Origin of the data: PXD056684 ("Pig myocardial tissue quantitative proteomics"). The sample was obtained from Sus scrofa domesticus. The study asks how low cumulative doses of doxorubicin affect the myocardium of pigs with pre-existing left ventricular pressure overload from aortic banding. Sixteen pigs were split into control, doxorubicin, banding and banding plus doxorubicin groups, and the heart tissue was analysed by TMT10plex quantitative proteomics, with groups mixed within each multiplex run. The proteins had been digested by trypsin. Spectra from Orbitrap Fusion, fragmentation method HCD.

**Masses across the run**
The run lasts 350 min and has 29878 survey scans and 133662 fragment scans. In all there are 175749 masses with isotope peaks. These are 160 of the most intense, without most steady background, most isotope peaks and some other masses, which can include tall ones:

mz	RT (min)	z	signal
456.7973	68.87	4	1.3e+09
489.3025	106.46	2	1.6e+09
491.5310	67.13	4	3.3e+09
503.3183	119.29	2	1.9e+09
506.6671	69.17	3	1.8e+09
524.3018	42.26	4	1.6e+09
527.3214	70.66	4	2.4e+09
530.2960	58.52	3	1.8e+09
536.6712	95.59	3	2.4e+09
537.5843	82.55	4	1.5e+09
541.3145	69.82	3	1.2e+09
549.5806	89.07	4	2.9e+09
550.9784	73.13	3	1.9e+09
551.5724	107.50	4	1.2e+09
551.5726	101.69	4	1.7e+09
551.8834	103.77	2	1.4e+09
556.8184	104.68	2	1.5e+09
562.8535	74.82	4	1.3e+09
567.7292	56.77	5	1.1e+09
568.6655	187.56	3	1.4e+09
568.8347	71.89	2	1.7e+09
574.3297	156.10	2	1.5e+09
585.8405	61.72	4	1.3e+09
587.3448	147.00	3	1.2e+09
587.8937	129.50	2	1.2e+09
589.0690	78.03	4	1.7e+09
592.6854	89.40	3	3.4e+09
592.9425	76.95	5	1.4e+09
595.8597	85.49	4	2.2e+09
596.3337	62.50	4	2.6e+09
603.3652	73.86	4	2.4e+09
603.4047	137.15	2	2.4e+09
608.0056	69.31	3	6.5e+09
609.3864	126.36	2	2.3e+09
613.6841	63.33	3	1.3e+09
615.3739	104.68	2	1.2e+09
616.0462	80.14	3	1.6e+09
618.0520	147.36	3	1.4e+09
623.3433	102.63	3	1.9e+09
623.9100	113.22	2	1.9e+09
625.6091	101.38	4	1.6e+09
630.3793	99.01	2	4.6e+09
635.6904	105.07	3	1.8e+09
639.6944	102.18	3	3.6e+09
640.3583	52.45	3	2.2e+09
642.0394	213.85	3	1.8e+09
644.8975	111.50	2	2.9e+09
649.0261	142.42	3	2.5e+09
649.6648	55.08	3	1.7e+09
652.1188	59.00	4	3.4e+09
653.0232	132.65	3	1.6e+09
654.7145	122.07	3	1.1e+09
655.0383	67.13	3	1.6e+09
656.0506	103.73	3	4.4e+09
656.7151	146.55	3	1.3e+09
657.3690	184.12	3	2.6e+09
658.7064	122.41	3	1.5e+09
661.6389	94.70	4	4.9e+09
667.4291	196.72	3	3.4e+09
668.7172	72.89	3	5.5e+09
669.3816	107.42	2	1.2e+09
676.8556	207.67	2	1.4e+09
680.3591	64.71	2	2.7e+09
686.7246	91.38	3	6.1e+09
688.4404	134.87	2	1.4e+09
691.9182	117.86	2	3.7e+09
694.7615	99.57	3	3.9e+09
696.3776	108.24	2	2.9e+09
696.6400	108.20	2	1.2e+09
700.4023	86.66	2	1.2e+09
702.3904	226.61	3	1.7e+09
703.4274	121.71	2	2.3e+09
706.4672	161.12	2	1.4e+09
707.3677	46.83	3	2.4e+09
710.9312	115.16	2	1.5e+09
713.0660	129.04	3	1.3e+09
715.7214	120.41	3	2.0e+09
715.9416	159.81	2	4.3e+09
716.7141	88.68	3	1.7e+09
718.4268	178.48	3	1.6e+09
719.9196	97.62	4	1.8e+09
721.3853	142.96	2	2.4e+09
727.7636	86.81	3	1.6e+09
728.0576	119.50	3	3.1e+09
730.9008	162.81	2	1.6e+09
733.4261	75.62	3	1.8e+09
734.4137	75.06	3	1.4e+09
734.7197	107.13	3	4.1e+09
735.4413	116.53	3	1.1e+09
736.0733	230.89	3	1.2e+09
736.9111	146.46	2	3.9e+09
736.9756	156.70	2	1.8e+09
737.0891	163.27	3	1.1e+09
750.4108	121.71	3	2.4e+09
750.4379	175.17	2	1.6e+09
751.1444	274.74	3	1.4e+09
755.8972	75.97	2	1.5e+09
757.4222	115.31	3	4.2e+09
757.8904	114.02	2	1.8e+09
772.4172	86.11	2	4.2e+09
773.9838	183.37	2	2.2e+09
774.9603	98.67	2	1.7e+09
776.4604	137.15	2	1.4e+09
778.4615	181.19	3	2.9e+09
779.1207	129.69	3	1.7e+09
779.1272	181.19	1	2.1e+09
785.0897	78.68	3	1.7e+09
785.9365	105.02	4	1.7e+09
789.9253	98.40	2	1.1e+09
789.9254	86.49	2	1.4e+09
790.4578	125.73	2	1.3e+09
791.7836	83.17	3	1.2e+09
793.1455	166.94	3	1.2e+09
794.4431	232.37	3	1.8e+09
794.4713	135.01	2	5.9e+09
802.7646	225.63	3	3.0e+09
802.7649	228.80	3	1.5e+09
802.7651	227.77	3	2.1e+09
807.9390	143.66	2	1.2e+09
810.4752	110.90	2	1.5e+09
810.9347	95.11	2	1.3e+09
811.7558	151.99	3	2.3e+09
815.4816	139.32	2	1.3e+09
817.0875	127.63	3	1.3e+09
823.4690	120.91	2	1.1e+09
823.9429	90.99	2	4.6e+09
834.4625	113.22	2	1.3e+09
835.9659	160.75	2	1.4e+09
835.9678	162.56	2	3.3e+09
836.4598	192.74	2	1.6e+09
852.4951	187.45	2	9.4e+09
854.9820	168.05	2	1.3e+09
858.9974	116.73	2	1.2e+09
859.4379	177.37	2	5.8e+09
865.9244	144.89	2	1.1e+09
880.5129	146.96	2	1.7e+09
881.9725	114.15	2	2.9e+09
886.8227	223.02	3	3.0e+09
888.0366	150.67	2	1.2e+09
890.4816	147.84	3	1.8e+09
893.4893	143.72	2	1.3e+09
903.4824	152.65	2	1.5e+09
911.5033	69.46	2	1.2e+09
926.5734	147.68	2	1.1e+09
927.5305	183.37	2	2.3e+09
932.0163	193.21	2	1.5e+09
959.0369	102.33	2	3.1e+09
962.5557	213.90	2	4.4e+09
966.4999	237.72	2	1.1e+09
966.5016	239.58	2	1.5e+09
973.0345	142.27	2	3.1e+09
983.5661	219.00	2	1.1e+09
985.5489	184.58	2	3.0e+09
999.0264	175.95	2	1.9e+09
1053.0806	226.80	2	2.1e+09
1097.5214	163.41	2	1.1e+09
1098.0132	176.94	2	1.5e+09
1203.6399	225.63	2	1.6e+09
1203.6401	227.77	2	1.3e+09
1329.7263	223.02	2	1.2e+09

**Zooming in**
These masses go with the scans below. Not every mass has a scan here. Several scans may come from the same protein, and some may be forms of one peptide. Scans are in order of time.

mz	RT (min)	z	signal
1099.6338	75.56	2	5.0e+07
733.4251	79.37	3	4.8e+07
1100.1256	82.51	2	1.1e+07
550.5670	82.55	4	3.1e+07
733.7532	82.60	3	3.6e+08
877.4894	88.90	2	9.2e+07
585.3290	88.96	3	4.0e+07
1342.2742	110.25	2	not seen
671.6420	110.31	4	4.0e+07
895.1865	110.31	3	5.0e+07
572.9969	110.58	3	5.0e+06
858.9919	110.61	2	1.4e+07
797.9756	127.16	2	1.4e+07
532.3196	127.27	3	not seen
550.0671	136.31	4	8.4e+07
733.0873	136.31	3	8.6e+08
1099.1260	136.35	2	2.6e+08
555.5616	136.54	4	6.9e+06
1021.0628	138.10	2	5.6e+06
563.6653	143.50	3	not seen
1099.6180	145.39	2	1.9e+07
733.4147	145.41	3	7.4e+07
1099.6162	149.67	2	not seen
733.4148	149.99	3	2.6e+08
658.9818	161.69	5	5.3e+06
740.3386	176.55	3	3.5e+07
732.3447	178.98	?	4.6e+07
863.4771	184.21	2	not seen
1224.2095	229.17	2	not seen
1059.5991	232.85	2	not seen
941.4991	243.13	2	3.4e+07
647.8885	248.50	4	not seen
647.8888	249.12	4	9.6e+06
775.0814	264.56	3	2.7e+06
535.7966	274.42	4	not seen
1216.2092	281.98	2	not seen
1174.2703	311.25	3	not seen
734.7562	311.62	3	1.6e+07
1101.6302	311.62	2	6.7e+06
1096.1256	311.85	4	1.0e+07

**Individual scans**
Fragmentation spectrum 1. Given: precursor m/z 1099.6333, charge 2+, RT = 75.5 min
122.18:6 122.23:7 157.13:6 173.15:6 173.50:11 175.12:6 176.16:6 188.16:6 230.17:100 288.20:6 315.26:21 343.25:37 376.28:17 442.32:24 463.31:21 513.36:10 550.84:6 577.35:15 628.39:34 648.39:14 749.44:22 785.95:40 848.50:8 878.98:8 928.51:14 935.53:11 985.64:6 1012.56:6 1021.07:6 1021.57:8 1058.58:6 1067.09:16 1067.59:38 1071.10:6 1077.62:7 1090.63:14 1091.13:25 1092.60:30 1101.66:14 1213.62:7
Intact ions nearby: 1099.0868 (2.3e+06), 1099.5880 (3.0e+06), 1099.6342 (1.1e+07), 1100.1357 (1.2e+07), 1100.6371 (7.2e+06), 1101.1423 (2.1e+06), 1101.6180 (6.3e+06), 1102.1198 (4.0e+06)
Sequences that fit:
1. (tmt)-IVADK(tmt)DYSVTANSK(tmt) 0.99
From: L-lactate dehydrogenase B chain (LDHB, P00336)
Peak labels:
230.17,intact tag
315.26,a1
343.25,b1
376.28,y1
442.32,b2
463.31,y2
513.36,b3
577.35,y3
628.39,b4
648.39,y4
749.44,y5
785.95,y10++
848.50,y6
878.98,y12++
928.51,y13++
935.53,y7
985.64,b5
1090.63,precursor-H2O++
1091.13,precursor-NH3++
1213.62,y9

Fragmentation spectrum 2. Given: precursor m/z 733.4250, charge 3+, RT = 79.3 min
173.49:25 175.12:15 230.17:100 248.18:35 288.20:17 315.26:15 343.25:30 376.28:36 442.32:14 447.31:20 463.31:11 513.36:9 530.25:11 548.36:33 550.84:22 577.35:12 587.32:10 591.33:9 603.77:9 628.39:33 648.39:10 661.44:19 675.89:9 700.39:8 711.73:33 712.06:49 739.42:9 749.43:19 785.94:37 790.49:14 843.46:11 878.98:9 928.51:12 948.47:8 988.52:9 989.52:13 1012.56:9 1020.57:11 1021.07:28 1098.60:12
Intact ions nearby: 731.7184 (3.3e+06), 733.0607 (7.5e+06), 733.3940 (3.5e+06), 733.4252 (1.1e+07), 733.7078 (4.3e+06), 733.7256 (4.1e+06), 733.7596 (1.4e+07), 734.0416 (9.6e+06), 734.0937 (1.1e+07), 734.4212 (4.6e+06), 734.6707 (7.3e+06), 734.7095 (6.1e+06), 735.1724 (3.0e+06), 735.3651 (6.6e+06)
Same neutral mass as scan 1, at another charge, but 4 min later. Recurring here: scan 1's y1, y2, y3, y4, y5, y10++, y12++ and y13++.
Sequences that fit:
1. (tmt)-IVADK(tmt)DYSVTANSK(tmt) 0.99
From: L-lactate dehydrogenase B chain (LDHB, P00336)
Peak labels:
230.17,intact tag
315.26,a1
343.25,b1
376.28,y1
442.32,b2
463.31,y2
513.36,b3
550.84,b6++
577.35,y3
628.39,b4
648.39,y4
675.89,b8++
749.43,y5
785.94,y10++
843.46,y11++
878.98,y12++
928.51,y13++
1098.60,y8

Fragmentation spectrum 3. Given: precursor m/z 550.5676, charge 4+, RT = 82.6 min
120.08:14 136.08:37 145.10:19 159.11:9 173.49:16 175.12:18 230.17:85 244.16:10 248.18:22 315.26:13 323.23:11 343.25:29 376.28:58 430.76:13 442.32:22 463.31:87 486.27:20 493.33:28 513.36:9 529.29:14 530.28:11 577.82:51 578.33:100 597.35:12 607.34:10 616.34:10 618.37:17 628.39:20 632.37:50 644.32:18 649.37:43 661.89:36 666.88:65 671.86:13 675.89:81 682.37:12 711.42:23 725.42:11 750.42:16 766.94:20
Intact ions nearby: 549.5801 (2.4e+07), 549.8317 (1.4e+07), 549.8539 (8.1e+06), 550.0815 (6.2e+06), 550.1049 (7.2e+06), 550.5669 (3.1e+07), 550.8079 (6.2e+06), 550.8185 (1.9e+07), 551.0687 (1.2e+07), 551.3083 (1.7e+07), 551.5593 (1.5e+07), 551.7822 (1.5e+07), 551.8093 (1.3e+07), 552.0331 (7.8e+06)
Relative to scan 2, the neutral mass is about 0.99 Da heavier. Recurring here: scan 2's b1, b2, b3, b4, b8++, y1 and y2. Moved by the same mass: that scan's y3 to 578.33, y4 to 649.37, y5 to 750.42.
Sequences that fit:
1. (tmt)-IVADK(tmt)DYSVTAN(deam)SK(tmt) 0.99
From: L-lactate dehydrogenase B chain (LDHB, P00336)
Peak labels:
136.08,immonium Y
230.17,intact tag
315.26,a1
343.25,b1
376.28,y1
442.32,b2
463.31,y2
493.33,b5++
513.36,b3
578.33,y3
628.39,b4
632.37,b7++
649.37,y4
666.88,b8-H2O++
675.89,b8++
725.42,b9++
750.42,y5
766.94,b10-H2O++

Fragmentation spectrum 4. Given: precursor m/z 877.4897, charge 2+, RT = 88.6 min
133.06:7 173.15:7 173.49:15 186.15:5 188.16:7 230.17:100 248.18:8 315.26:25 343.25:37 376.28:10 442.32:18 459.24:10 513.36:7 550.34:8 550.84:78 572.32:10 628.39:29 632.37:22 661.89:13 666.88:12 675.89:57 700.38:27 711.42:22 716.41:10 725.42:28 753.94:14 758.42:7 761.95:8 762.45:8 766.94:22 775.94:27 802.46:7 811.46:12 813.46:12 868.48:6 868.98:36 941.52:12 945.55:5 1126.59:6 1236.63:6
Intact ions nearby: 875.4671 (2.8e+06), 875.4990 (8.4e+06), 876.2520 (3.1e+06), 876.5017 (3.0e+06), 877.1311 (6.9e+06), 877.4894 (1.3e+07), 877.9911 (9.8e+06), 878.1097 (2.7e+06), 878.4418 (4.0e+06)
Against scan 1, this peptide measures about 444.29 Da lighter. Shared peaks include that scan's b1, b2, b3 and b4. Moved by the same mass: that scan's y3 to 133.06 (y1 here).
Sequences that fit:
1. (tmt)-IVADK(tmt)DYSVTAN 0.99
From: L-lactate dehydrogenase B chain (LDHB, P00336)
Peak labels:
133.06,y1
230.17,intact tag
315.26,a1
343.25,b1
442.32,b2
513.36,b3
550.84,b6++
628.39,b4
632.37,b7++
666.88,b8-H2O++
675.89,b8++
716.41,b9-H2O++
725.42,b9++
766.94,b10-H2O++
775.94,b10++
802.46,b11-H2O++
811.46,b11++
868.48,precursor-H2O++
868.98,precursor-NH3++
1126.59,y8

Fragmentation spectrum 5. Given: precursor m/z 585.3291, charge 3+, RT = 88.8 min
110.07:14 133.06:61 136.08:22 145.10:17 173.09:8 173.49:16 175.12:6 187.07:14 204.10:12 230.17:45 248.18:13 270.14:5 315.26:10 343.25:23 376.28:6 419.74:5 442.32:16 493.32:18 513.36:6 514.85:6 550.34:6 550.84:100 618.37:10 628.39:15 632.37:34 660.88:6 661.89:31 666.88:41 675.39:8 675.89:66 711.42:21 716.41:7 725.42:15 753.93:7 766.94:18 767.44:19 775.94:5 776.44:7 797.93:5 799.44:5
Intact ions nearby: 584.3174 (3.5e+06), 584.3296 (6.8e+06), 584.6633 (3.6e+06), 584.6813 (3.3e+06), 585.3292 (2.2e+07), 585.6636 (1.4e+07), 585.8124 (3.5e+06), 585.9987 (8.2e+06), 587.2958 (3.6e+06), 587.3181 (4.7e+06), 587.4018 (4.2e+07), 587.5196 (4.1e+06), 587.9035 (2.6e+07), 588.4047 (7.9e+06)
The same neutral mass as scan 4, in a different charge state and at about the same time. Recurring here: scan 4's b3, b4, b6++, b7++, b8++, b9++, b10++ and y1.
Sequences that fit:
1. (tmt)-IVADK(tmt)DYSVTAN 0.99
From: L-lactate dehydrogenase B chain (LDHB, P00336)
Peak labels:
133.06,y1
136.08,immonium Y
145.10,TA-CO internal
173.09,TA internal
187.07,y2-NH3
204.10,y2
230.17,intact tag
315.26,a1
343.25,b1
442.32,b2
493.32,b5++
513.36,b3
550.84,b6++
628.39,b4
632.37,b7++
666.88,b8-H2O++
675.89,b8++
716.41,b9-H2O++
725.42,b9++
766.94,b10-H2O++
767.44,b10-H2O++ isotope
775.94,b10++
776.44,b10++ isotope

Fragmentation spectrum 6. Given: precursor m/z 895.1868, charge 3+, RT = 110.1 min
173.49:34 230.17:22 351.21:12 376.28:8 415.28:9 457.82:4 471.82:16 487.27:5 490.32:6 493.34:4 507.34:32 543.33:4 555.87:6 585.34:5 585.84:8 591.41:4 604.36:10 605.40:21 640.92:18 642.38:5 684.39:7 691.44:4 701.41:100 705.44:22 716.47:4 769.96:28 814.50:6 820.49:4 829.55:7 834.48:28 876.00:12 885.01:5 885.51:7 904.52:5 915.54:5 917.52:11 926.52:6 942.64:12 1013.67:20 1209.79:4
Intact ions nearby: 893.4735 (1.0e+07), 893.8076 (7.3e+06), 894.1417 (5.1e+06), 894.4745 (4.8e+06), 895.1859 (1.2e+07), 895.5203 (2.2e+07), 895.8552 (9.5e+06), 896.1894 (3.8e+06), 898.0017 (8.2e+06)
Sequences that fit:
1. (tmt)-EK(tmt)LIAPVAEEETTIPNNK(tmt) 0.98
From: L-lactate dehydrogenase B chain (LDHB, P00336)
Peak labels:
230.17,intact tag
351.21,y4++
376.28,y1
415.28,b3++
471.82,b4++
490.32,y2
507.34,b5++
555.87,b6++
604.36,y3
605.40,b7++
640.92,b8++
684.39,y4-NH3
701.41,y4
705.44,b9++
716.47,b2
769.96,b10++
814.50,y5
829.55,b3
834.48,b11++
876.00,b12-H2O++
885.01,b12++
885.51,b12++ isotope
915.54,y6
926.52,b13-H2O++
942.64,b4
1013.67,b5
1209.79,b7

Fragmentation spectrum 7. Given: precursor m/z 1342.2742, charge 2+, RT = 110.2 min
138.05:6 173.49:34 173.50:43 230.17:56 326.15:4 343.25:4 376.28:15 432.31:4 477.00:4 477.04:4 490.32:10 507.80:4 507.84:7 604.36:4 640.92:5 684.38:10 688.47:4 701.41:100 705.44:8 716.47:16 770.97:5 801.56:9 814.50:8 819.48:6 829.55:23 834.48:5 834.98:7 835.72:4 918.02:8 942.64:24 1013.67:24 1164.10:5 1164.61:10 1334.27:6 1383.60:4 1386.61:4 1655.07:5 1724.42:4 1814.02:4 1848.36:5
The same neutral mass as scan 6, at another charge and at about the same time. The peaks in common include that scan's b5, b9++, b11++, y1, y2, y3, y4 and y5.
Sequences that fit:
1. (tmt)-EK(tmt)LIAPVAEEETTIPNNK(tmt) 0.99
From: L-lactate dehydrogenase B chain (LDHB, P00336)
Peak labels:
230.17,intact tag
326.15,PNN internal
376.28,y1
490.32,y2
604.36,y3
684.38,y4-NH3
688.47,a2
701.41,y4
705.44,b9++
716.47,b2
801.56,a3
814.50,y5
829.55,b3
834.48,b11++
834.98,b11++ isotope
942.64,b4
1013.67,b5

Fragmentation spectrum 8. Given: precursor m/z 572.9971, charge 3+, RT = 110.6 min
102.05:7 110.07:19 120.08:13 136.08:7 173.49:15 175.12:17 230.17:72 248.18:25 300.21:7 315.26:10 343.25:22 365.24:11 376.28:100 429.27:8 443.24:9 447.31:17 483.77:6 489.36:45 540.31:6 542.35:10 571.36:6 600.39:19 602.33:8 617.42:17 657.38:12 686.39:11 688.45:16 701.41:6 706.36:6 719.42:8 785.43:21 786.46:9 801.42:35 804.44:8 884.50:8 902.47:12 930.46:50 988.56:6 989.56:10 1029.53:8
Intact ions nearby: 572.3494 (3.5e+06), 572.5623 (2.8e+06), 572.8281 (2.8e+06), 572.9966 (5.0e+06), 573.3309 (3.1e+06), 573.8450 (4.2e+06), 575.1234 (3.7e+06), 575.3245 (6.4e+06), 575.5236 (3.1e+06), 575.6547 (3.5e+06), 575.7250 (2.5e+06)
Sequences that fit:
1. (tmt)-LK(succ)DDEVAQLK(tmt) 0.90
From: L-lactate dehydrogenase B chain (LDHB, P00336)
Peak labels:
102.05,immonium E
230.17,intact tag
315.26,a1
343.25,b1
376.28,y1
489.36,y2
571.36,b2
600.39,y3-NH3
617.42,y3
686.39,b3
688.45,y4
801.42,b4
902.47,a5
930.46,b5
1029.53,b6

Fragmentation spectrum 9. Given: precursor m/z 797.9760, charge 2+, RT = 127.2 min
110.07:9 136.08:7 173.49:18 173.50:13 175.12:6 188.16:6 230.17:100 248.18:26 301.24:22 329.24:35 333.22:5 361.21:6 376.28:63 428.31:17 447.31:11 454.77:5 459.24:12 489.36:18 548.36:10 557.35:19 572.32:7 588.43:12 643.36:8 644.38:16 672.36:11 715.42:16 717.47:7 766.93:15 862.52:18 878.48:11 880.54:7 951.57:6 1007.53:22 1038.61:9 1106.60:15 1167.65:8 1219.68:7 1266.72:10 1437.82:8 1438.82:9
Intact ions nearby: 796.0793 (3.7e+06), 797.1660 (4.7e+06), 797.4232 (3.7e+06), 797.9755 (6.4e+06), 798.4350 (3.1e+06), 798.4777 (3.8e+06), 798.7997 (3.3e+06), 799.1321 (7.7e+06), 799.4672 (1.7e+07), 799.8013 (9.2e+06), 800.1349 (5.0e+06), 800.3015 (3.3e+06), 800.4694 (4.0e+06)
Sequences that fit:
1. (tmt)-VVESAYEVIK(tmt) 0.99
From: L-lactate dehydrogenase B chain (LDHB, P00336)
Peak labels:
136.08,immonium Y
230.17,intact tag
301.24,a1
329.24,b1
376.28,y1
428.31,b2
489.36,y2
557.35,b3
588.43,y3
644.38,b4
715.42,b5
717.47,y4
862.52,y5-H2O
878.48,b6
880.54,y5
951.57,y6
1007.53,b7
1038.61,y7
1106.60,b8
1167.65,y8
1219.68,b9
1266.72,y9

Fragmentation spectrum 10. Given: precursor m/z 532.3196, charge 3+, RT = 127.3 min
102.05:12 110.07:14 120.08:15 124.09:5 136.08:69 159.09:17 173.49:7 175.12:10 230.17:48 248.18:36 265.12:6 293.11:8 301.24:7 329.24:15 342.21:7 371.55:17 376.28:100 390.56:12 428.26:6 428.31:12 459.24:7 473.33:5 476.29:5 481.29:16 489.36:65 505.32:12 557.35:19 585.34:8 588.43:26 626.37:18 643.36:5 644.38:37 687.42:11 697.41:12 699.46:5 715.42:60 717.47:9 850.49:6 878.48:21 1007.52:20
The same neutral mass as scan 9, in a different charge state and at about the same time. The peaks in common include scan 9's b4, b5, b6, b7, y1, y2, y3 and y4.
Sequences that fit:
1. (tmt)-VVESAYEVIK(tmt) 0.99
From: L-lactate dehydrogenase B chain (LDHB, P00336)
Peak labels:
102.05,immonium E
136.08,immonium Y
230.17,intact tag
265.12,YE-CO internal
293.11,YE internal
301.24,a1
329.24,b1
376.28,y1
428.31,b2
489.36,y2
557.35,b3
588.43,y3
626.37,b4-H2O
644.38,b4
687.42,a5
697.41,b5-H2O
699.46,y4-H2O
715.42,b5
717.47,y4
850.49,a6
878.48,b6
1007.52,b7

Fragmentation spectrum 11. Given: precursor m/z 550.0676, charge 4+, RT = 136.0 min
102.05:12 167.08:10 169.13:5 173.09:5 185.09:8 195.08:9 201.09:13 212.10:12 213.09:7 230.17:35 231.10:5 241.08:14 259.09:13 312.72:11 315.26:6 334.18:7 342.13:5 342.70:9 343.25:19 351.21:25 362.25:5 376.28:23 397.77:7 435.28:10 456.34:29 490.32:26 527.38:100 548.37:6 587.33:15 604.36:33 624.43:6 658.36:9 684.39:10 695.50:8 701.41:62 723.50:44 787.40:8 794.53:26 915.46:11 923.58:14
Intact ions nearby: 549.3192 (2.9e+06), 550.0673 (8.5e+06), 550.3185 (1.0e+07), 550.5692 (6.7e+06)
Against scan 7, this peptide measures about 486.29 Da lighter. Shared peaks include that scan's y1, y2, y3 and y4. Shifted by that mass: scan 7's b3 to 343.25 (b1 here), b4 to 456.34 (b2 here), b5 to 527.38 (b3 here).
Sequences that fit:
1. (tmt)-LIAPVAEEETTIPNNK(tmt) 0.99
From: L-lactate dehydrogenase B chain (LDHB, P00336)
Peak labels:
102.05,immonium E
173.09,AE-CO internal
201.09,AE internal
212.10,PN internal
213.09,ET-H2O internal
230.17,intact tag
231.10,ET internal
241.08,EE-H2O internal
259.09,EE internal
315.26,a1
342.70,y4-NH3++
343.25,b1
351.21,y4++
376.28,y1
456.34,b2
490.32,y2
527.38,b3
587.33,y3-NH3
604.36,y3
624.43,b4
684.39,y4-NH3
695.50,a5
701.41,y4
723.50,b5
794.53,b6
923.58,b7

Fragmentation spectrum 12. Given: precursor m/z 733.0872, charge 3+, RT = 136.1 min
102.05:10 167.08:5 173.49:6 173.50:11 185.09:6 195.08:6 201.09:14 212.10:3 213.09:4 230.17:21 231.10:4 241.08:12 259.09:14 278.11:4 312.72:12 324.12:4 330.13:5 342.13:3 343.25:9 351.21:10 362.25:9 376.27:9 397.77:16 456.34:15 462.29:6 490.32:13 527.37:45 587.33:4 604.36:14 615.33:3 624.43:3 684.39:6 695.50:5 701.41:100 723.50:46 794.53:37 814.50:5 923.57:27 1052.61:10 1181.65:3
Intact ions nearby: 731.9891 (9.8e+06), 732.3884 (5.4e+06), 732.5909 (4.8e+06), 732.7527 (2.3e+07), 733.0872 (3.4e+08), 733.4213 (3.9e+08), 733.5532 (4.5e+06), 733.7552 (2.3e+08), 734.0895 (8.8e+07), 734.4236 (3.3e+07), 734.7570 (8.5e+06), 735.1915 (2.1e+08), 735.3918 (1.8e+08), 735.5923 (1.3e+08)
The same neutral mass as scan 11, in a different charge state and at about the same time. Shared peaks include that scan's b5, b6, b7, y1, y2, y3, y4 and y4++.
Sequences that fit:
1. (tmt)-LIAPVAEEETTIPNNK(tmt) 0.99
From: L-lactate dehydrogenase B chain (LDHB, P00336)
Peak labels:
102.05,immonium E
201.09,AE internal
212.10,PN internal
213.09,ET-H2O internal
230.17,intact tag
231.10,ET internal
241.08,EE-H2O internal
259.09,EE internal
330.13,AEE internal
343.25,b1
351.21,y4++
376.27,y1
456.34,b2
490.32,y2
527.37,b3
587.33,y3-NH3
604.36,y3
624.43,b4
684.39,y4-NH3
695.50,a5
701.41,y4
723.50,b5
794.53,b6
814.50,y5
923.57,b7
1052.61,b8
1181.65,b9

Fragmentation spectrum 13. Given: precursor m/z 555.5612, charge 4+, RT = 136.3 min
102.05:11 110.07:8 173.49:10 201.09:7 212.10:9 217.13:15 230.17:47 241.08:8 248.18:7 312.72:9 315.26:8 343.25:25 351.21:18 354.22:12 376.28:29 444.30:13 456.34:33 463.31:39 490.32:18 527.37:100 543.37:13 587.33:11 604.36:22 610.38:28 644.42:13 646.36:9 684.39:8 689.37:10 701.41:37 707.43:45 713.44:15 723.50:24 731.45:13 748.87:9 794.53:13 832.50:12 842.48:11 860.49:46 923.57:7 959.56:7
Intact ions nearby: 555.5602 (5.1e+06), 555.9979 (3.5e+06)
Relative to scan 11, this peptide measures about 21.97 Da heavier. Shared peaks include that scan's b5, b6, b7, y1, y2, y3, y4 and y4++.
Sequences that fit:
1. (tmt)-LIAPVAEEETTIPNNK(tmt) + a sodium ion in place of a proton (+21.982 Da) (site open) 0.90
From: L-lactate dehydrogenase B chain (LDHB, P00336)
Peak labels:
102.05,immonium E
201.09,AE internal
212.10,PN internal
230.17,intact tag
315.26,a1
343.25,b1
351.21,y4++
376.28,y1
456.34,b2
490.32,y2
527.37,b3
587.33,y3-NH3
604.36,y3
684.39,y4-NH3
701.41,y4
723.50,b5
748.87,y11++
794.53,b6
923.57,b7

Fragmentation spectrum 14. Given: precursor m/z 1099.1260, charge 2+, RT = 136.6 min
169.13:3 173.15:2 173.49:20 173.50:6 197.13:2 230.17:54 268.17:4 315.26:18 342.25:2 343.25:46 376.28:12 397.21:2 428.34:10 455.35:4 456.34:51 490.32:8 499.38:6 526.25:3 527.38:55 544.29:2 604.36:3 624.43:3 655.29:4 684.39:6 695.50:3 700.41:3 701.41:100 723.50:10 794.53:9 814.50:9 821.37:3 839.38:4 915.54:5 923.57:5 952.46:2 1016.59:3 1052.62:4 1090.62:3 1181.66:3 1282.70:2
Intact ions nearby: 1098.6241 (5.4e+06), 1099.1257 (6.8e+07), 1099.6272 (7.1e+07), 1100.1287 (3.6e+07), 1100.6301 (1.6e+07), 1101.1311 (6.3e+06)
Same neutral mass as scan 12, at another charge. Shared peaks include scan 12's b7, b8, b9, y1, y2, y3, y4 and y5.
Sequences that fit:
1. (tmt)-LIAPVAEEETTIPNNK(tmt) 0.99
From: L-lactate dehydrogenase B chain (LDHB, P00336)
Peak labels:
169.13,PV-CO internal
197.13,PV internal
230.17,intact tag
268.17,APV internal
315.26,a1
343.25,b1
376.28,y1
397.21,PVAE internal
428.34,a2
456.34,b2
490.32,y2
499.38,a3
526.25,PVAEE internal
527.38,b3
604.36,y3
624.43,b4
655.29,PVAEEE internal
684.39,y4-NH3
695.50,a5
701.41,y4
723.50,b5
794.53,b6
814.50,y5
915.54,y6
923.57,b7
1016.59,y7
1052.62,b8
1090.62,precursor-NH3++
1181.66,b9
1282.70,b10

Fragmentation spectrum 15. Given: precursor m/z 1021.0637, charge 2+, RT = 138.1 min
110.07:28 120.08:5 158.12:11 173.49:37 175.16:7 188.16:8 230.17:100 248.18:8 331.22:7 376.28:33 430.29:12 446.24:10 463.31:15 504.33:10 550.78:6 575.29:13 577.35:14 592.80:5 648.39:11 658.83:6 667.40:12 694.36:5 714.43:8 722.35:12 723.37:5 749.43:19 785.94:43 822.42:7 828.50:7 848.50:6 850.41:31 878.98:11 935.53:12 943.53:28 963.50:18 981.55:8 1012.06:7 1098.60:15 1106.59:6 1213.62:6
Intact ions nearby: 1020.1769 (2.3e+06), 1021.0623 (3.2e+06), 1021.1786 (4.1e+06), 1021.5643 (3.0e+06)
Against scan 1, this peptide measures about 157.14 Da lighter. Shared peaks include scan 1's y1, y2, y3, y4, y5, y6, y7 and y9. Moved by the same mass: scan 1's b5 to 828.50.
Sequences that fit:
1. (tmt)-IVADK(lac)DYSVTANSK(tmt) 0.70
2. anything else 0.30
From: L-lactate dehydrogenase B chain (LDHB, P00336), if the peptide is right
Peak labels:
230.17,intact tag
376.28,y1
463.31,y2
577.35,y3
648.39,y4
749.43,y5
828.50,b5
848.50,y6
935.53,y7
943.53,b6
1012.06,precursor-H2O++
1098.60,y8
1106.59,b7
1213.62,y9

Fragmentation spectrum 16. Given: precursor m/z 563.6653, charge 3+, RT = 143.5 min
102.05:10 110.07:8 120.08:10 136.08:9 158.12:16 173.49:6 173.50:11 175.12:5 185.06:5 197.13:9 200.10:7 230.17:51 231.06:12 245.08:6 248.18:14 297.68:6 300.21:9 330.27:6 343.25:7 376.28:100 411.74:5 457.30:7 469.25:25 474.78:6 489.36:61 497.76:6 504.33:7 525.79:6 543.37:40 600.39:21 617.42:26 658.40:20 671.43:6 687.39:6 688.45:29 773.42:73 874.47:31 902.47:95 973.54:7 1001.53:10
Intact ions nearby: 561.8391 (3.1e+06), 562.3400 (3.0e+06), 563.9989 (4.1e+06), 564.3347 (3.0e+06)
Relative to scan 8, the neutral mass is about 28.00 Da lighter. Shared peaks include that scan's b1, y1, y2, y3 and y4. Moved by the same mass: scan 8's b2 to 543.37, b3 to 658.40, b4 to 773.42, b5 to 902.47, b6 to 1001.53.
Sequences that fit:
1. (tmt)-LK(lac)DDEVAQLK(tmt) 0.75
2. anything else 0.25
From: L-lactate dehydrogenase B chain (LDHB, P00336), if the peptide is right
Peak labels:
102.05,immonium E
200.10,AQ internal
230.17,intact tag
231.06,DD internal
245.08,DE internal
343.25,b1
376.28,y1
489.36,y2
543.37,b2
600.39,y3-NH3
617.42,y3
658.40,b3
671.43,y4-NH3
688.45,y4
773.42,b4
874.47,a5
902.47,b5
973.54,a6
1001.53,b6

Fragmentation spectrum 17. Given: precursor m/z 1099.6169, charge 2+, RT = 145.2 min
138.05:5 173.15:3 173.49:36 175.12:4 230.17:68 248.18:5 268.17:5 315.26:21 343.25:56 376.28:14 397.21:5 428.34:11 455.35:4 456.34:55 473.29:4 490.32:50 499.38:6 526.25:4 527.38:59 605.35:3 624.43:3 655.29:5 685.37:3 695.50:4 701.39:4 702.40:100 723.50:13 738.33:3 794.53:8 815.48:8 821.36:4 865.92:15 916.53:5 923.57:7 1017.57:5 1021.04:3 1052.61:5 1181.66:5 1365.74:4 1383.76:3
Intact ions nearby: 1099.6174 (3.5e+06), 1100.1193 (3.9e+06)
Compared with scan 11, this peptide measures about 0.98 Da heavier. Recurring here: that scan's b2, b3, b4, b5, b6, b7, y1 and y2. Moved by the same mass: that scan's y3 to 605.35, y4 to 702.40.
Sequences that fit:
1. (tmt)-LIAPVAEEETTIPN(deam)NK(tmt) 0.99
From: L-lactate dehydrogenase B chain (LDHB, P00336)
Peak labels:
230.17,intact tag
268.17,APV internal
315.26,a1
343.25,b1
376.28,y1
397.21,PVAE internal
428.34,a2
456.34,b2
473.29,y2-NH3
490.32,y2
499.38,a3
526.25,PVAEE internal
527.38,b3
605.35,y3
624.43,b4
655.29,PVAEEE internal
685.37,y4-NH3
695.50,a5
702.40,y4
723.50,b5
794.53,b6
815.48,y5
916.53,y6
923.57,b7
1017.57,y7
1052.61,b8
1181.66,b9
1365.74,b11-H2O
1383.76,b11

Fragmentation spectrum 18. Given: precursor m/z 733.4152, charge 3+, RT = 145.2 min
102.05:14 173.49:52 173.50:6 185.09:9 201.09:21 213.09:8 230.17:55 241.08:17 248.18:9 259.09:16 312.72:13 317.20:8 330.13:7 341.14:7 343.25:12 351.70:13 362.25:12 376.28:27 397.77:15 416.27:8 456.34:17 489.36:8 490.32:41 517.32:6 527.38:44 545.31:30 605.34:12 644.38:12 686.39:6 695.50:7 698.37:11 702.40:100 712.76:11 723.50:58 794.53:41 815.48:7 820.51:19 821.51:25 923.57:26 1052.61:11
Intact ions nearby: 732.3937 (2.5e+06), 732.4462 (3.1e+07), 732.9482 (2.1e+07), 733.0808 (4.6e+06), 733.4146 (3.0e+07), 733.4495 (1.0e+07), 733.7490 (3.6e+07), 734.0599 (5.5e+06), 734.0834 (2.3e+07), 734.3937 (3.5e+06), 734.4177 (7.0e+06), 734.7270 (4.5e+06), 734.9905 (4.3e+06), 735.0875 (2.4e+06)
The same neutral mass as scan 17, at another charge and at about the same time. The peaks in common include scan 17's b6, b7, b8, y1, y2, y3, y4 and y5.
Sequences that fit:
1. (tmt)-LIAPVAEEETTIPN(deam)NK(tmt) 0.99
From: L-lactate dehydrogenase B chain (LDHB, P00336)
Peak labels:
102.05,immonium E
185.09,PN(deam)-CO internal
201.09,AE internal
213.09,PN(deam) internal
230.17,intact tag
241.08,EE-H2O internal
259.09,EE internal
330.13,AEE internal
343.25,b1
351.70,y4++
376.28,y1
456.34,b2
490.32,y2
527.38,b3
605.34,y3
695.50,a5
702.40,y4
723.50,b5
794.53,b6
815.48,y5
923.57,b7
1052.61,b8

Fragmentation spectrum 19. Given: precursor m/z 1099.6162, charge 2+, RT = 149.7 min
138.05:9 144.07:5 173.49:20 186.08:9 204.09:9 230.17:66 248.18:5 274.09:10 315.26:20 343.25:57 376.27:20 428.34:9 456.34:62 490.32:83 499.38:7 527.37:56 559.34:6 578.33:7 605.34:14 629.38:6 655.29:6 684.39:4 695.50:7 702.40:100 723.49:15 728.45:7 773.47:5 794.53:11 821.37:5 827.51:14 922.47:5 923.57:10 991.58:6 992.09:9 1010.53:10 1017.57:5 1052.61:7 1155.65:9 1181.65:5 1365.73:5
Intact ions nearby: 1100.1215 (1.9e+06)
Same precursor as scan 17, but 4 min later. The peaks in common include scan 17's b7, b8, b9, y1, y2, y3, y4 and y7.
Sequences that fit:
1. (tmt)-LIAPVAEEETTIPN(deam)NK(tmt) 0.99
From: L-lactate dehydrogenase B chain (LDHB, P00336)
Peak labels:
230.17,intact tag
315.26,a1
343.25,b1
376.27,y1
428.34,a2
456.34,b2
490.32,y2
499.38,a3
527.37,b3
605.34,y3
655.29,PVAEEE internal
684.39,y4-H2O
695.50,a5
702.40,y4
723.49,b5
794.53,b6
923.57,b7
1017.57,y7
1052.61,b8
1181.65,b9
1365.73,b11-H2O

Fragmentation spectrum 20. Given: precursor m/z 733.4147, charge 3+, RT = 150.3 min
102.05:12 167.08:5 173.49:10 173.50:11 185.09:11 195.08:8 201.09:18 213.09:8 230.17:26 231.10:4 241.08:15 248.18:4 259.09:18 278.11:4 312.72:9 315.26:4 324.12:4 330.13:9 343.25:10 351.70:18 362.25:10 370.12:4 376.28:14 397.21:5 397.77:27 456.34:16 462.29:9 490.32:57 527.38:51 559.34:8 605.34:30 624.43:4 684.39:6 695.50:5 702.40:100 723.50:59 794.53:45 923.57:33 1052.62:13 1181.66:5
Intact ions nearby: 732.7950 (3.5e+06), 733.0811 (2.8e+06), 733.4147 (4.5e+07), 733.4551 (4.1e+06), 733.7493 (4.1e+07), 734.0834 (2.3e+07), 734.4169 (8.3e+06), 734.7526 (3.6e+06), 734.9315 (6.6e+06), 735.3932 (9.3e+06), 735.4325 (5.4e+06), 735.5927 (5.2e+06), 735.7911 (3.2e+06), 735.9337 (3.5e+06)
The same precursor as scan 18, but 5 min later. The peaks in common include scan 18's b6, b7, b8, y1, y2, y3, y4 and y4++.
Sequences that fit:
1. (tmt)-LIAPVAEEETTIPN(deam)NK(tmt) 0.99
From: L-lactate dehydrogenase B chain (LDHB, P00336)
Peak labels:
102.05,immonium E
185.09,PN(deam)-CO internal
201.09,AE internal
213.09,PN(deam) internal
230.17,intact tag
231.10,ET internal
241.08,EE-H2O internal
259.09,EE internal
315.26,a1
330.13,AEE internal
343.25,b1
351.70,y4++
376.28,y1
397.21,PVAE internal
456.34,b2
490.32,y2
527.38,b3
605.34,y3
624.43,b4
684.39,y4-H2O
695.50,a5
702.40,y4
723.50,b5
794.53,b6
923.57,b7
1052.62,b8
1181.66,b9

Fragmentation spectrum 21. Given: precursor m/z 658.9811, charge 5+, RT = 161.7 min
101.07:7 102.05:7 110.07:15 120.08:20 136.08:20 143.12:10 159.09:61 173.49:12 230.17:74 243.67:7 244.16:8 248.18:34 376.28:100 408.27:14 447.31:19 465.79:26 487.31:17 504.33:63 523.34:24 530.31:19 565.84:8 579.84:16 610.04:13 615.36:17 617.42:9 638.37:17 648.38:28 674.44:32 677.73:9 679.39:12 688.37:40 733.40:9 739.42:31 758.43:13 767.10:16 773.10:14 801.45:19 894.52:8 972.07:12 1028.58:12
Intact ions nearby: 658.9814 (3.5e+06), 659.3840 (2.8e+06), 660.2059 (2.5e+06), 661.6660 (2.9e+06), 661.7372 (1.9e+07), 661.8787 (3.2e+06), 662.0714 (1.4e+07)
Sequences that fit:
1. (tmt)-LK(tmt)DDEVAQLK(tmt)N(deam)SADTLWGIQK(tmt) isolated at M+1 0.85
2. anything else 0.15
From: L-lactate dehydrogenase B chain (LDHB, P00336)
Peak labels:
101.07,immonium Q
102.05,immonium E
159.09,immonium W
230.17,intact tag
244.16,y2-NH3++
376.28,y1
408.27,b3++
465.79,b4++
487.31,y6++
504.33,y2
530.31,b5++
579.84,b6++
610.04,b10+++
615.36,b7++
617.42,y3
648.38,b11+++
674.44,y4
679.39,b8++
739.42,b14+++
773.10,b15+++
972.07,b11++

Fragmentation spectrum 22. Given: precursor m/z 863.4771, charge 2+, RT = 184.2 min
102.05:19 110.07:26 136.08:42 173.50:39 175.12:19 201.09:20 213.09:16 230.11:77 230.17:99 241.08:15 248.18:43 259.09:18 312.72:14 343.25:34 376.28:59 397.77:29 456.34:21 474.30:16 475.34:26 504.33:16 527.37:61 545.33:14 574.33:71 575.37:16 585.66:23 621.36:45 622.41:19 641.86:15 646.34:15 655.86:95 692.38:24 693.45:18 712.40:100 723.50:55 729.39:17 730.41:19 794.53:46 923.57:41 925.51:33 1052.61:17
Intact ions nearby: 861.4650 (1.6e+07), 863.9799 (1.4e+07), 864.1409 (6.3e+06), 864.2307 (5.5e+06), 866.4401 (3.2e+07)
Compared with scan 14, the neutral mass is about 471.30 Da lighter. Shared peaks include scan 14's b1, b2, b3, b5, b6, b7 and b8. Shifted by that mass: scan 14's y4 to 230.11 (y2 here).
Sequences that fit:
1. (tmt)-LIAPVAEEETTIPN 0.99
From: L-lactate dehydrogenase B chain (LDHB, P00336)
Peak labels:
102.05,immonium E
213.09,y2-NH3
230.11,y2
230.17,intact tag
343.25,b1
456.34,b2
527.37,b3
723.50,b5
794.53,b6
923.57,b7
1052.61,b8

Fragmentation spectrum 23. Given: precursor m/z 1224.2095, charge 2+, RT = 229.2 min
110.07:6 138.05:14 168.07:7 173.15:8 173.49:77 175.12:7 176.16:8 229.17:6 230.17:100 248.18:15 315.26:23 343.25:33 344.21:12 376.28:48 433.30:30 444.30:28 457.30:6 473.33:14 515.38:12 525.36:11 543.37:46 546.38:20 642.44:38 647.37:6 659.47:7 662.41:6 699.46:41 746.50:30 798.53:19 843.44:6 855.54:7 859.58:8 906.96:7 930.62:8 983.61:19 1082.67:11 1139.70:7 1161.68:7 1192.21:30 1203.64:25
Sequences that fit:
1. (tmt)-ITVVGVGQVGM(ox)AC(cam)AISILGK(tmt) 0.99
From: L-lactate dehydrogenase B chain (LDHB, P00336)
Peak labels:
230.17,intact tag
315.26,a1
343.25,b1
376.28,y1
433.30,y2
444.30,b2
515.38,a3
525.36,b3-H2O
543.37,b3
546.38,y3
642.44,b4
659.47,y4
699.46,b5
746.50,y5
798.53,b6
859.58,y6
930.62,y7
983.61,b8
1082.67,b9
1139.70,b10
1161.68,y9
1192.21,precursor-CH4SO++

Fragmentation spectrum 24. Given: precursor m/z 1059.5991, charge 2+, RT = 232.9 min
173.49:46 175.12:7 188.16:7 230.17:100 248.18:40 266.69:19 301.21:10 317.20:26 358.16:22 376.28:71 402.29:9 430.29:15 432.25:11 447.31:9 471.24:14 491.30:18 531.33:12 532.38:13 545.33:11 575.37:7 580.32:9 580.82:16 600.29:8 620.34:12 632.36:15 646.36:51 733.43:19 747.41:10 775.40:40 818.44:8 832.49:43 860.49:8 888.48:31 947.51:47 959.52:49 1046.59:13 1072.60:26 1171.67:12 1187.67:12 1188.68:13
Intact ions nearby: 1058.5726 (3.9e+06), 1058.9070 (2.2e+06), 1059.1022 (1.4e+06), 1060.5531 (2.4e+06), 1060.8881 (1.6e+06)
Sequences that fit:
1. (tmt)-SLTDELALVDVLEDK(tmt) 0.99
From: L-lactate dehydrogenase B chain (LDHB, P00336)
Peak labels:
230.17,intact tag
317.20,b1
358.16,DEL internal
376.28,y1
402.29,a2
430.29,b2
491.30,y2
531.33,b3
620.34,y3
646.36,b4
733.43,y4
747.41,a5
775.40,b5
832.49,y5
860.49,a6
888.48,b6
947.51,y6
959.52,b7
1046.59,y7
1072.60,b8
1171.67,b9

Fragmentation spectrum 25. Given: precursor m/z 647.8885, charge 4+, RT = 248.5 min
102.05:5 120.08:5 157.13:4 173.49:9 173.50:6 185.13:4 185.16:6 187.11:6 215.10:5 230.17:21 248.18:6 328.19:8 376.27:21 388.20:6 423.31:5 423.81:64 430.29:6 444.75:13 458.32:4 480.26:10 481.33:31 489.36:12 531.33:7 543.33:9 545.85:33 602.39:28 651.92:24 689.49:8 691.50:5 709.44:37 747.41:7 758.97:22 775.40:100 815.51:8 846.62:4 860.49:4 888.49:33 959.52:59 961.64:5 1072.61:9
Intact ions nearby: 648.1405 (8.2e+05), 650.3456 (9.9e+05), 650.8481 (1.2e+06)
Compared with scan 24, the neutral mass is about 470.34 Da heavier. Recurring here: that scan's b2, b3, b5, b6, b7, b8 and y1. Moved by the same mass: that scan's y2 to 961.64 (y4 here).
Sequences that fit:
1. (tmt)-SLTDELALVDVLEDK(tmt)LK(tmt) 0.99
From: L-lactate dehydrogenase B chain (LDHB, P00336)
Peak labels:
102.05,immonium E
157.13,LA-CO internal
185.13,LA internal
187.11,VD-CO internal
215.10,VD internal
230.17,intact tag
328.19,LVD internal
376.27,y1
423.81,y3++
430.29,b2
481.33,y4++
489.36,y2
531.33,b3
545.85,y5++
602.39,y6++
651.92,y7++
709.44,y8++
747.41,a5
758.97,y9++
775.40,b5
815.51,y10++
846.62,y3
860.49,a6
888.49,b6
959.52,b7
961.64,y4
1072.61,b8

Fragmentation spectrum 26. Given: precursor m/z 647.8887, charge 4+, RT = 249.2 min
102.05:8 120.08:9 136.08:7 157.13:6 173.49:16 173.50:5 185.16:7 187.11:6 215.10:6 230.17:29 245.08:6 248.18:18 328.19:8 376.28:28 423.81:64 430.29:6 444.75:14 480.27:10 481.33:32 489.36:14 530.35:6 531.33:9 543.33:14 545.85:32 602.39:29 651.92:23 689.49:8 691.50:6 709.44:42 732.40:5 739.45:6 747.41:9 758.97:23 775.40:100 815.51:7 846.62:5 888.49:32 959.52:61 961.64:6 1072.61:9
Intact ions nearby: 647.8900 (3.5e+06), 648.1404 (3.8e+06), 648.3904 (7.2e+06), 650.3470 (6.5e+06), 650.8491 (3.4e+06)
The same precursor as scan 25. Recurring here: that scan's y4, y4++, y5++, y6++, y7++, y8++, y9++ and y10++.
Sequences that fit:
1. (tmt)-SLTDELALVDVLEDK(tmt)LK(tmt) 0.99
From: L-lactate dehydrogenase B chain (LDHB, P00336)
Peak labels:
102.05,immonium E
187.11,VD-CO internal
215.10,VD internal
230.17,intact tag
245.08,DE internal
328.19,LVD internal
376.28,y1
423.81,y3++
430.29,b2
481.33,y4++
489.36,y2
531.33,b3
545.85,y5++
602.39,y6++
651.92,y7++
709.44,y8++
747.41,a5
758.97,y9++
775.40,b5
815.51,y10++
846.62,y3
888.49,b6
959.52,b7
961.64,y4
1072.61,b8

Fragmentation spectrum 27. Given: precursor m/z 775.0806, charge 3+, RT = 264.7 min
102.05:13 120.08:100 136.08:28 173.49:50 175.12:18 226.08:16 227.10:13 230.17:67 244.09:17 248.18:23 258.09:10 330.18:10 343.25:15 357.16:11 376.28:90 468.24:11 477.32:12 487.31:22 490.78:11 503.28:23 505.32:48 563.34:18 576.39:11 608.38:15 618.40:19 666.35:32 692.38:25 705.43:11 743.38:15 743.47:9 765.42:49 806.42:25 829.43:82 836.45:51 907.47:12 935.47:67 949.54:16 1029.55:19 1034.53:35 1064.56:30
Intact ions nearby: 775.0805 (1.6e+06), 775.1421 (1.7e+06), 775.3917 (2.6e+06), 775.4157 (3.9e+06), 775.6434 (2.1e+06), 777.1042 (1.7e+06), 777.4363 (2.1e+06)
Sequences that fit:
1. (tmt)-YGIENEVFLSLPC(cam)VLNAR 0.90
From: L-lactate dehydrogenase B chain (LDHB, P00336)
Peak labels:
102.05,immonium E
120.08,immonium F
136.08,immonium Y
175.12,y1
230.17,intact tag
357.16,PC(cam)V internal
563.34,b3
692.38,b4
806.42,b5
829.43,y7
907.47,a6
935.47,b6
1029.55,y9
1034.53,b7

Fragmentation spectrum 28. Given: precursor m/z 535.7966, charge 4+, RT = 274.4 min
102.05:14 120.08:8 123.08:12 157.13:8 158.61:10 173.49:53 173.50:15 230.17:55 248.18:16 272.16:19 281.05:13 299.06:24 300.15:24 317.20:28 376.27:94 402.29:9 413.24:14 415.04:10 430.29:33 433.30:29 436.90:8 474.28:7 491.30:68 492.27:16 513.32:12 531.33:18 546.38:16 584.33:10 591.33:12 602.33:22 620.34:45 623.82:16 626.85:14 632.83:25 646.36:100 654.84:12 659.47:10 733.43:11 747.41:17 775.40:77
Relative to scan 24, the neutral mass is about 21.97 Da heavier. The peaks in common include that scan's b2, b3, b4, b5, y1, y2, y3 and y4.
Sequences that fit:
1. (tmt)-SLTDELALVDVLEDK(tmt) and a sodium ion in place of a proton (+21.982 Da), position not fixed by the fragments 0.90
From: L-lactate dehydrogenase B chain (LDHB, P00336)
Peak labels:
102.05,immonium E
230.17,intact tag
317.20,b1
376.27,y1
402.29,a2
430.29,b2
474.28,y2-NH3
491.30,y2
513.32,b3-H2O
531.33,b3
591.33,y8++
602.33,y3-H2O
620.34,y3
626.85,y9++
646.36,b4
733.43,y4
747.41,a5
775.40,b5

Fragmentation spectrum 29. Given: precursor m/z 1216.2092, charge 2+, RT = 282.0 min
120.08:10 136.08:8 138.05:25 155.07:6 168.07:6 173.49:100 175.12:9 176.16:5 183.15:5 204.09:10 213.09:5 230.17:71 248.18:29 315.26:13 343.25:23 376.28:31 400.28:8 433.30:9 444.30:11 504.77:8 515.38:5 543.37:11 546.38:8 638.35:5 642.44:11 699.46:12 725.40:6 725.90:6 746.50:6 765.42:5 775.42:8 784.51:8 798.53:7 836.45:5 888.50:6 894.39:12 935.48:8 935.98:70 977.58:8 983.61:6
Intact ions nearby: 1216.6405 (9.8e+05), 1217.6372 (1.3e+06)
Against scan 23, the neutral mass is about 16.00 Da lighter. Shared peaks include that scan's b4, b5, b6, b8, y1, y2, y3 and y5.
Sequences that fit:
1. (tmt)-ITVVGVGQVGMAC(cam)AISILGK(tmt) 0.99
From: L-lactate dehydrogenase B chain (LDHB, P00336)
Peak labels:
230.17,intact tag
315.26,a1
343.25,b1
376.28,y1
433.30,y2
444.30,b2
515.38,a3
543.37,b3
546.38,y3
638.35,y10-NH3++
642.44,b4
699.46,b5
746.50,y5
798.53,b6
983.61,b8

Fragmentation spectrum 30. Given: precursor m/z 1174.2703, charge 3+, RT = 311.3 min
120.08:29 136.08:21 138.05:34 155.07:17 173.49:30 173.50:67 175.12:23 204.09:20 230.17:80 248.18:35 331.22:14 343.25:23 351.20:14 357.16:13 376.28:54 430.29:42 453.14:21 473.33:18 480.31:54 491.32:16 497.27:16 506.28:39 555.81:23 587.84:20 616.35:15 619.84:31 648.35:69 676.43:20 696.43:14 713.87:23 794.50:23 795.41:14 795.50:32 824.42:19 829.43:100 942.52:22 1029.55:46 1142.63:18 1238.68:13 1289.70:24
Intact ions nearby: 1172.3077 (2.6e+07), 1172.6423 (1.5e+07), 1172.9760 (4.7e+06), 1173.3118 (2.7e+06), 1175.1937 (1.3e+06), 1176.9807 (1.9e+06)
Sequences that fit:
1. (tmt)-IHPVSTM(ox)VQGMYGIENEVFLSLPC(cam)VLNAR isolated at M+1 0.98
From: L-lactate dehydrogenase B chain (LDHB, P00336)
Peak labels:
120.08,immonium F
136.08,immonium Y
175.12,y1
230.17,intact tag
343.25,b1
357.16,PC(cam)V internal
480.31,b2
497.27,b7-H2O++
506.28,b7++
555.81,b8++
619.84,b9++
648.35,b10++
676.43,b4
713.87,b11++
795.41,b12++
829.43,y7
942.52,y8
1029.55,y9
1142.63,y10
1238.68,b9
1289.70,y11

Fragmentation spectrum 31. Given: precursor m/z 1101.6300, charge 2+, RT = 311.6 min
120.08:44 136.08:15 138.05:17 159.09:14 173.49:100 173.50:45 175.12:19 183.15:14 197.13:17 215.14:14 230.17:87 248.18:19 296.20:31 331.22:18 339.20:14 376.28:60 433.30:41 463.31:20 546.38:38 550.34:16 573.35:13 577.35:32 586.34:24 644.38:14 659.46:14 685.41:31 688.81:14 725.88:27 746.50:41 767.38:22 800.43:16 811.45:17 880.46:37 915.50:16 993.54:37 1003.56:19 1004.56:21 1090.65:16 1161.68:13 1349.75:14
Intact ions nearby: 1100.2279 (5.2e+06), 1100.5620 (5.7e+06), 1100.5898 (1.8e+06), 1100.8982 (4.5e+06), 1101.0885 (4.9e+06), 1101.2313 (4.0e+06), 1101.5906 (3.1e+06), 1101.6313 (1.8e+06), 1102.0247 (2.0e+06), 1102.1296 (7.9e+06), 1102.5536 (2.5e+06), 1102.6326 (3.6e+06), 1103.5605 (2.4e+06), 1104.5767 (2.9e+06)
Relative to scan 29, the neutral mass is about 229.16 Da lighter. The peaks in common include scan 29's y1, y2, y3 and y5. Shifted by that mass: that scan's b2 to 215.14.
Sequences that fit:
1. ITVVGVGQVGMAC(cam)AISILGK(tmt) 0.90
From: L-lactate dehydrogenase B chain (LDHB, P00336)
Peak labels:
197.13,b2-H2O
215.14,b2
230.17,intact tag
296.20,b3-H2O
376.28,y1
433.30,y2
546.38,y3
659.46,y4
746.50,y5
1090.65,y8
1161.68,y9
1349.75,y11

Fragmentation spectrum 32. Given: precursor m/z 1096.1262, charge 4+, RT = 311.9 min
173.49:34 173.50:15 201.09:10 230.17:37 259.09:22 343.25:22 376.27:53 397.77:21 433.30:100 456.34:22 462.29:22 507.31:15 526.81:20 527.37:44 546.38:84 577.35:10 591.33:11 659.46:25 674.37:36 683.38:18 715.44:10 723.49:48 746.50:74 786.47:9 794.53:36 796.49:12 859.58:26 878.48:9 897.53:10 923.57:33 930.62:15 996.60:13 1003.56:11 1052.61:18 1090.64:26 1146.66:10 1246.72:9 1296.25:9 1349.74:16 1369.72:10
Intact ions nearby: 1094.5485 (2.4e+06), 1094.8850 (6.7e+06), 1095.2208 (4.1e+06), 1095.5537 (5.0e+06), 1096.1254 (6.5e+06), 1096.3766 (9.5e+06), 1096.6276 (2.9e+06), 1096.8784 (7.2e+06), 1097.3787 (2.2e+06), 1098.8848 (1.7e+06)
Sequences that fit:
1. (tmt)-LIAPVAEEETTIPNNK(tmt)ITVVGVGQVGMAC(cam)AISILGK(tmt) isolated at M+1 0.98
From: L-lactate dehydrogenase B chain (LDHB, P00336)
Peak labels:
201.09,AE internal
230.17,intact tag
259.09,EE internal
343.25,b1
376.27,y1
433.30,y2
456.34,b2
527.37,b3
546.38,y3
659.46,y4
723.49,b5
746.50,y5
794.53,b6
796.49,PNNK(tmt)I internal
859.58,y6
897.53,PNNK(tmt)IT internal
923.57,b7
930.62,y7
1052.61,b8
1090.64,y8
1146.66,b17++
1246.72,b19++
1296.25,b20++
1349.74,y11

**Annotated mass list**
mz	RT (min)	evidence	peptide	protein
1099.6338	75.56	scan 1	(tmt)-IVADK(tmt)DYSVTANSK(tmt)	LDHB
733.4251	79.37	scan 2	(tmt)-IVADK(tmt)DYSVTANSK(tmt)	LDHB
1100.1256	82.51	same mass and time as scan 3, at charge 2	(tmt)-IVADK(tmt)DYSVTAN(deam)SK(tmt)	LDHB
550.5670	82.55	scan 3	(tmt)-IVADK(tmt)DYSVTAN(deam)SK(tmt)	LDHB
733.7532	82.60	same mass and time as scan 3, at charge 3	(tmt)-IVADK(tmt)DYSVTAN(deam)SK(tmt)	LDHB
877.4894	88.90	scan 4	(tmt)-IVADK(tmt)DYSVTAN	LDHB
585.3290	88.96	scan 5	(tmt)-IVADK(tmt)DYSVTAN	LDHB
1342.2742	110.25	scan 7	(tmt)-EK(tmt)LIAPVAEEETTIPNNK(tmt)	LDHB
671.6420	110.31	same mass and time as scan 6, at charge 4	(tmt)-EK(tmt)LIAPVAEEETTIPNNK(tmt)	LDHB
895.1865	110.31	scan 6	(tmt)-EK(tmt)LIAPVAEEETTIPNNK(tmt)	LDHB
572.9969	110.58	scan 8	(tmt)-LK(succ)DDEVAQLK(tmt)	LDHB
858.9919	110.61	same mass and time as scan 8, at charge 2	(tmt)-LK(succ)DDEVAQLK(tmt)	LDHB
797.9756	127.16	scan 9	(tmt)-VVESAYEVIK(tmt)	LDHB
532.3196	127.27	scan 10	(tmt)-VVESAYEVIK(tmt)	LDHB
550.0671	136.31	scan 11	(tmt)-LIAPVAEEETTIPNNK(tmt)	LDHB
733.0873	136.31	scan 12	(tmt)-LIAPVAEEETTIPNNK(tmt)	LDHB
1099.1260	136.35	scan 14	(tmt)-LIAPVAEEETTIPNNK(tmt)	LDHB
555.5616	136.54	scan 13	(tmt)-LIAPVAEEETTIPNNK(tmt) with a sodium ion in place of a proton (+21.982 Da) (unlocalised)	LDHB
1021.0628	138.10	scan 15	(tmt)-IVADK(lac)DYSVTANSK(tmt) (uncertain)	LDHB, if the peptide is right
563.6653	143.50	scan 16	(tmt)-LK(lac)DDEVAQLK(tmt) (uncertain)	LDHB, if the peptide is right
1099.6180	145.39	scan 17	(tmt)-LIAPVAEEETTIPN(deam)NK(tmt)	LDHB
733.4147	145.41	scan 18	(tmt)-LIAPVAEEETTIPN(deam)NK(tmt)	LDHB
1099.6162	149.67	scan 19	(tmt)-LIAPVAEEETTIPN(deam)NK(tmt)	LDHB
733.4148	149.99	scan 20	(tmt)-LIAPVAEEETTIPN(deam)NK(tmt)	LDHB
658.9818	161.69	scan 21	(tmt)-LK(tmt)DDEVAQLK(tmt)N(deam)SADTLWGIQK(tmt) isolated at M+1	LDHB
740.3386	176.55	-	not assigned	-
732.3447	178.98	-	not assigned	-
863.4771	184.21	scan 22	(tmt)-LIAPVAEEETTIPN	LDHB
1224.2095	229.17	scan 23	(tmt)-ITVVGVGQVGM(ox)AC(cam)AISILGK(tmt)	LDHB
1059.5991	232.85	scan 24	(tmt)-SLTDELALVDVLEDK(tmt)	LDHB
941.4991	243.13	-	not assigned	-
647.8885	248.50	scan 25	(tmt)-SLTDELALVDVLEDK(tmt)LK(tmt)	LDHB
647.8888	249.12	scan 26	(tmt)-SLTDELALVDVLEDK(tmt)LK(tmt)	LDHB
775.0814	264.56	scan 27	(tmt)-YGIENEVFLSLPC(cam)VLNAR	LDHB
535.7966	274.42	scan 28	(tmt)-SLTDELALVDVLEDK(tmt) and a sodium ion in place of a proton (+21.982 Da), position not fixed by the fragments	LDHB
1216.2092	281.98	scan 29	(tmt)-ITVVGVGQVGMAC(cam)AISILGK(tmt)	LDHB
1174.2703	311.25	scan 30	(tmt)-IHPVSTM(ox)VQGMYGIENEVFLSLPC(cam)VLNAR isolated at M+1	LDHB
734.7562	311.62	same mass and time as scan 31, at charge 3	ITVVGVGQVGMAC(cam)AISILGK(tmt)	LDHB
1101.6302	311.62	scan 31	ITVVGVGQVGMAC(cam)AISILGK(tmt)	LDHB
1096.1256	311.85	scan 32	(tmt)-LIAPVAEEETTIPNNK(tmt)ITVVGVGQVGMAC(cam)AISILGK(tmt) isolated at M+1	LDHB

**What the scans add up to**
- Scans 1, 2, 3, 4, 5, 6, 7, 8, 9, 10, 11, 12, 13, 14, 17, 18, 19, 20, 21, 22, 23, 24, 25, 26, 27, 28, 29, 30, 31 and 32: 14 peptides of L-lactate dehydrogenase B chain (LDHB, P00336). These scans cover residues 6-60, 78-91, 235-244, 271-299 and 309-329 of its 334 residues. Scans 15 and 16 may belong here too.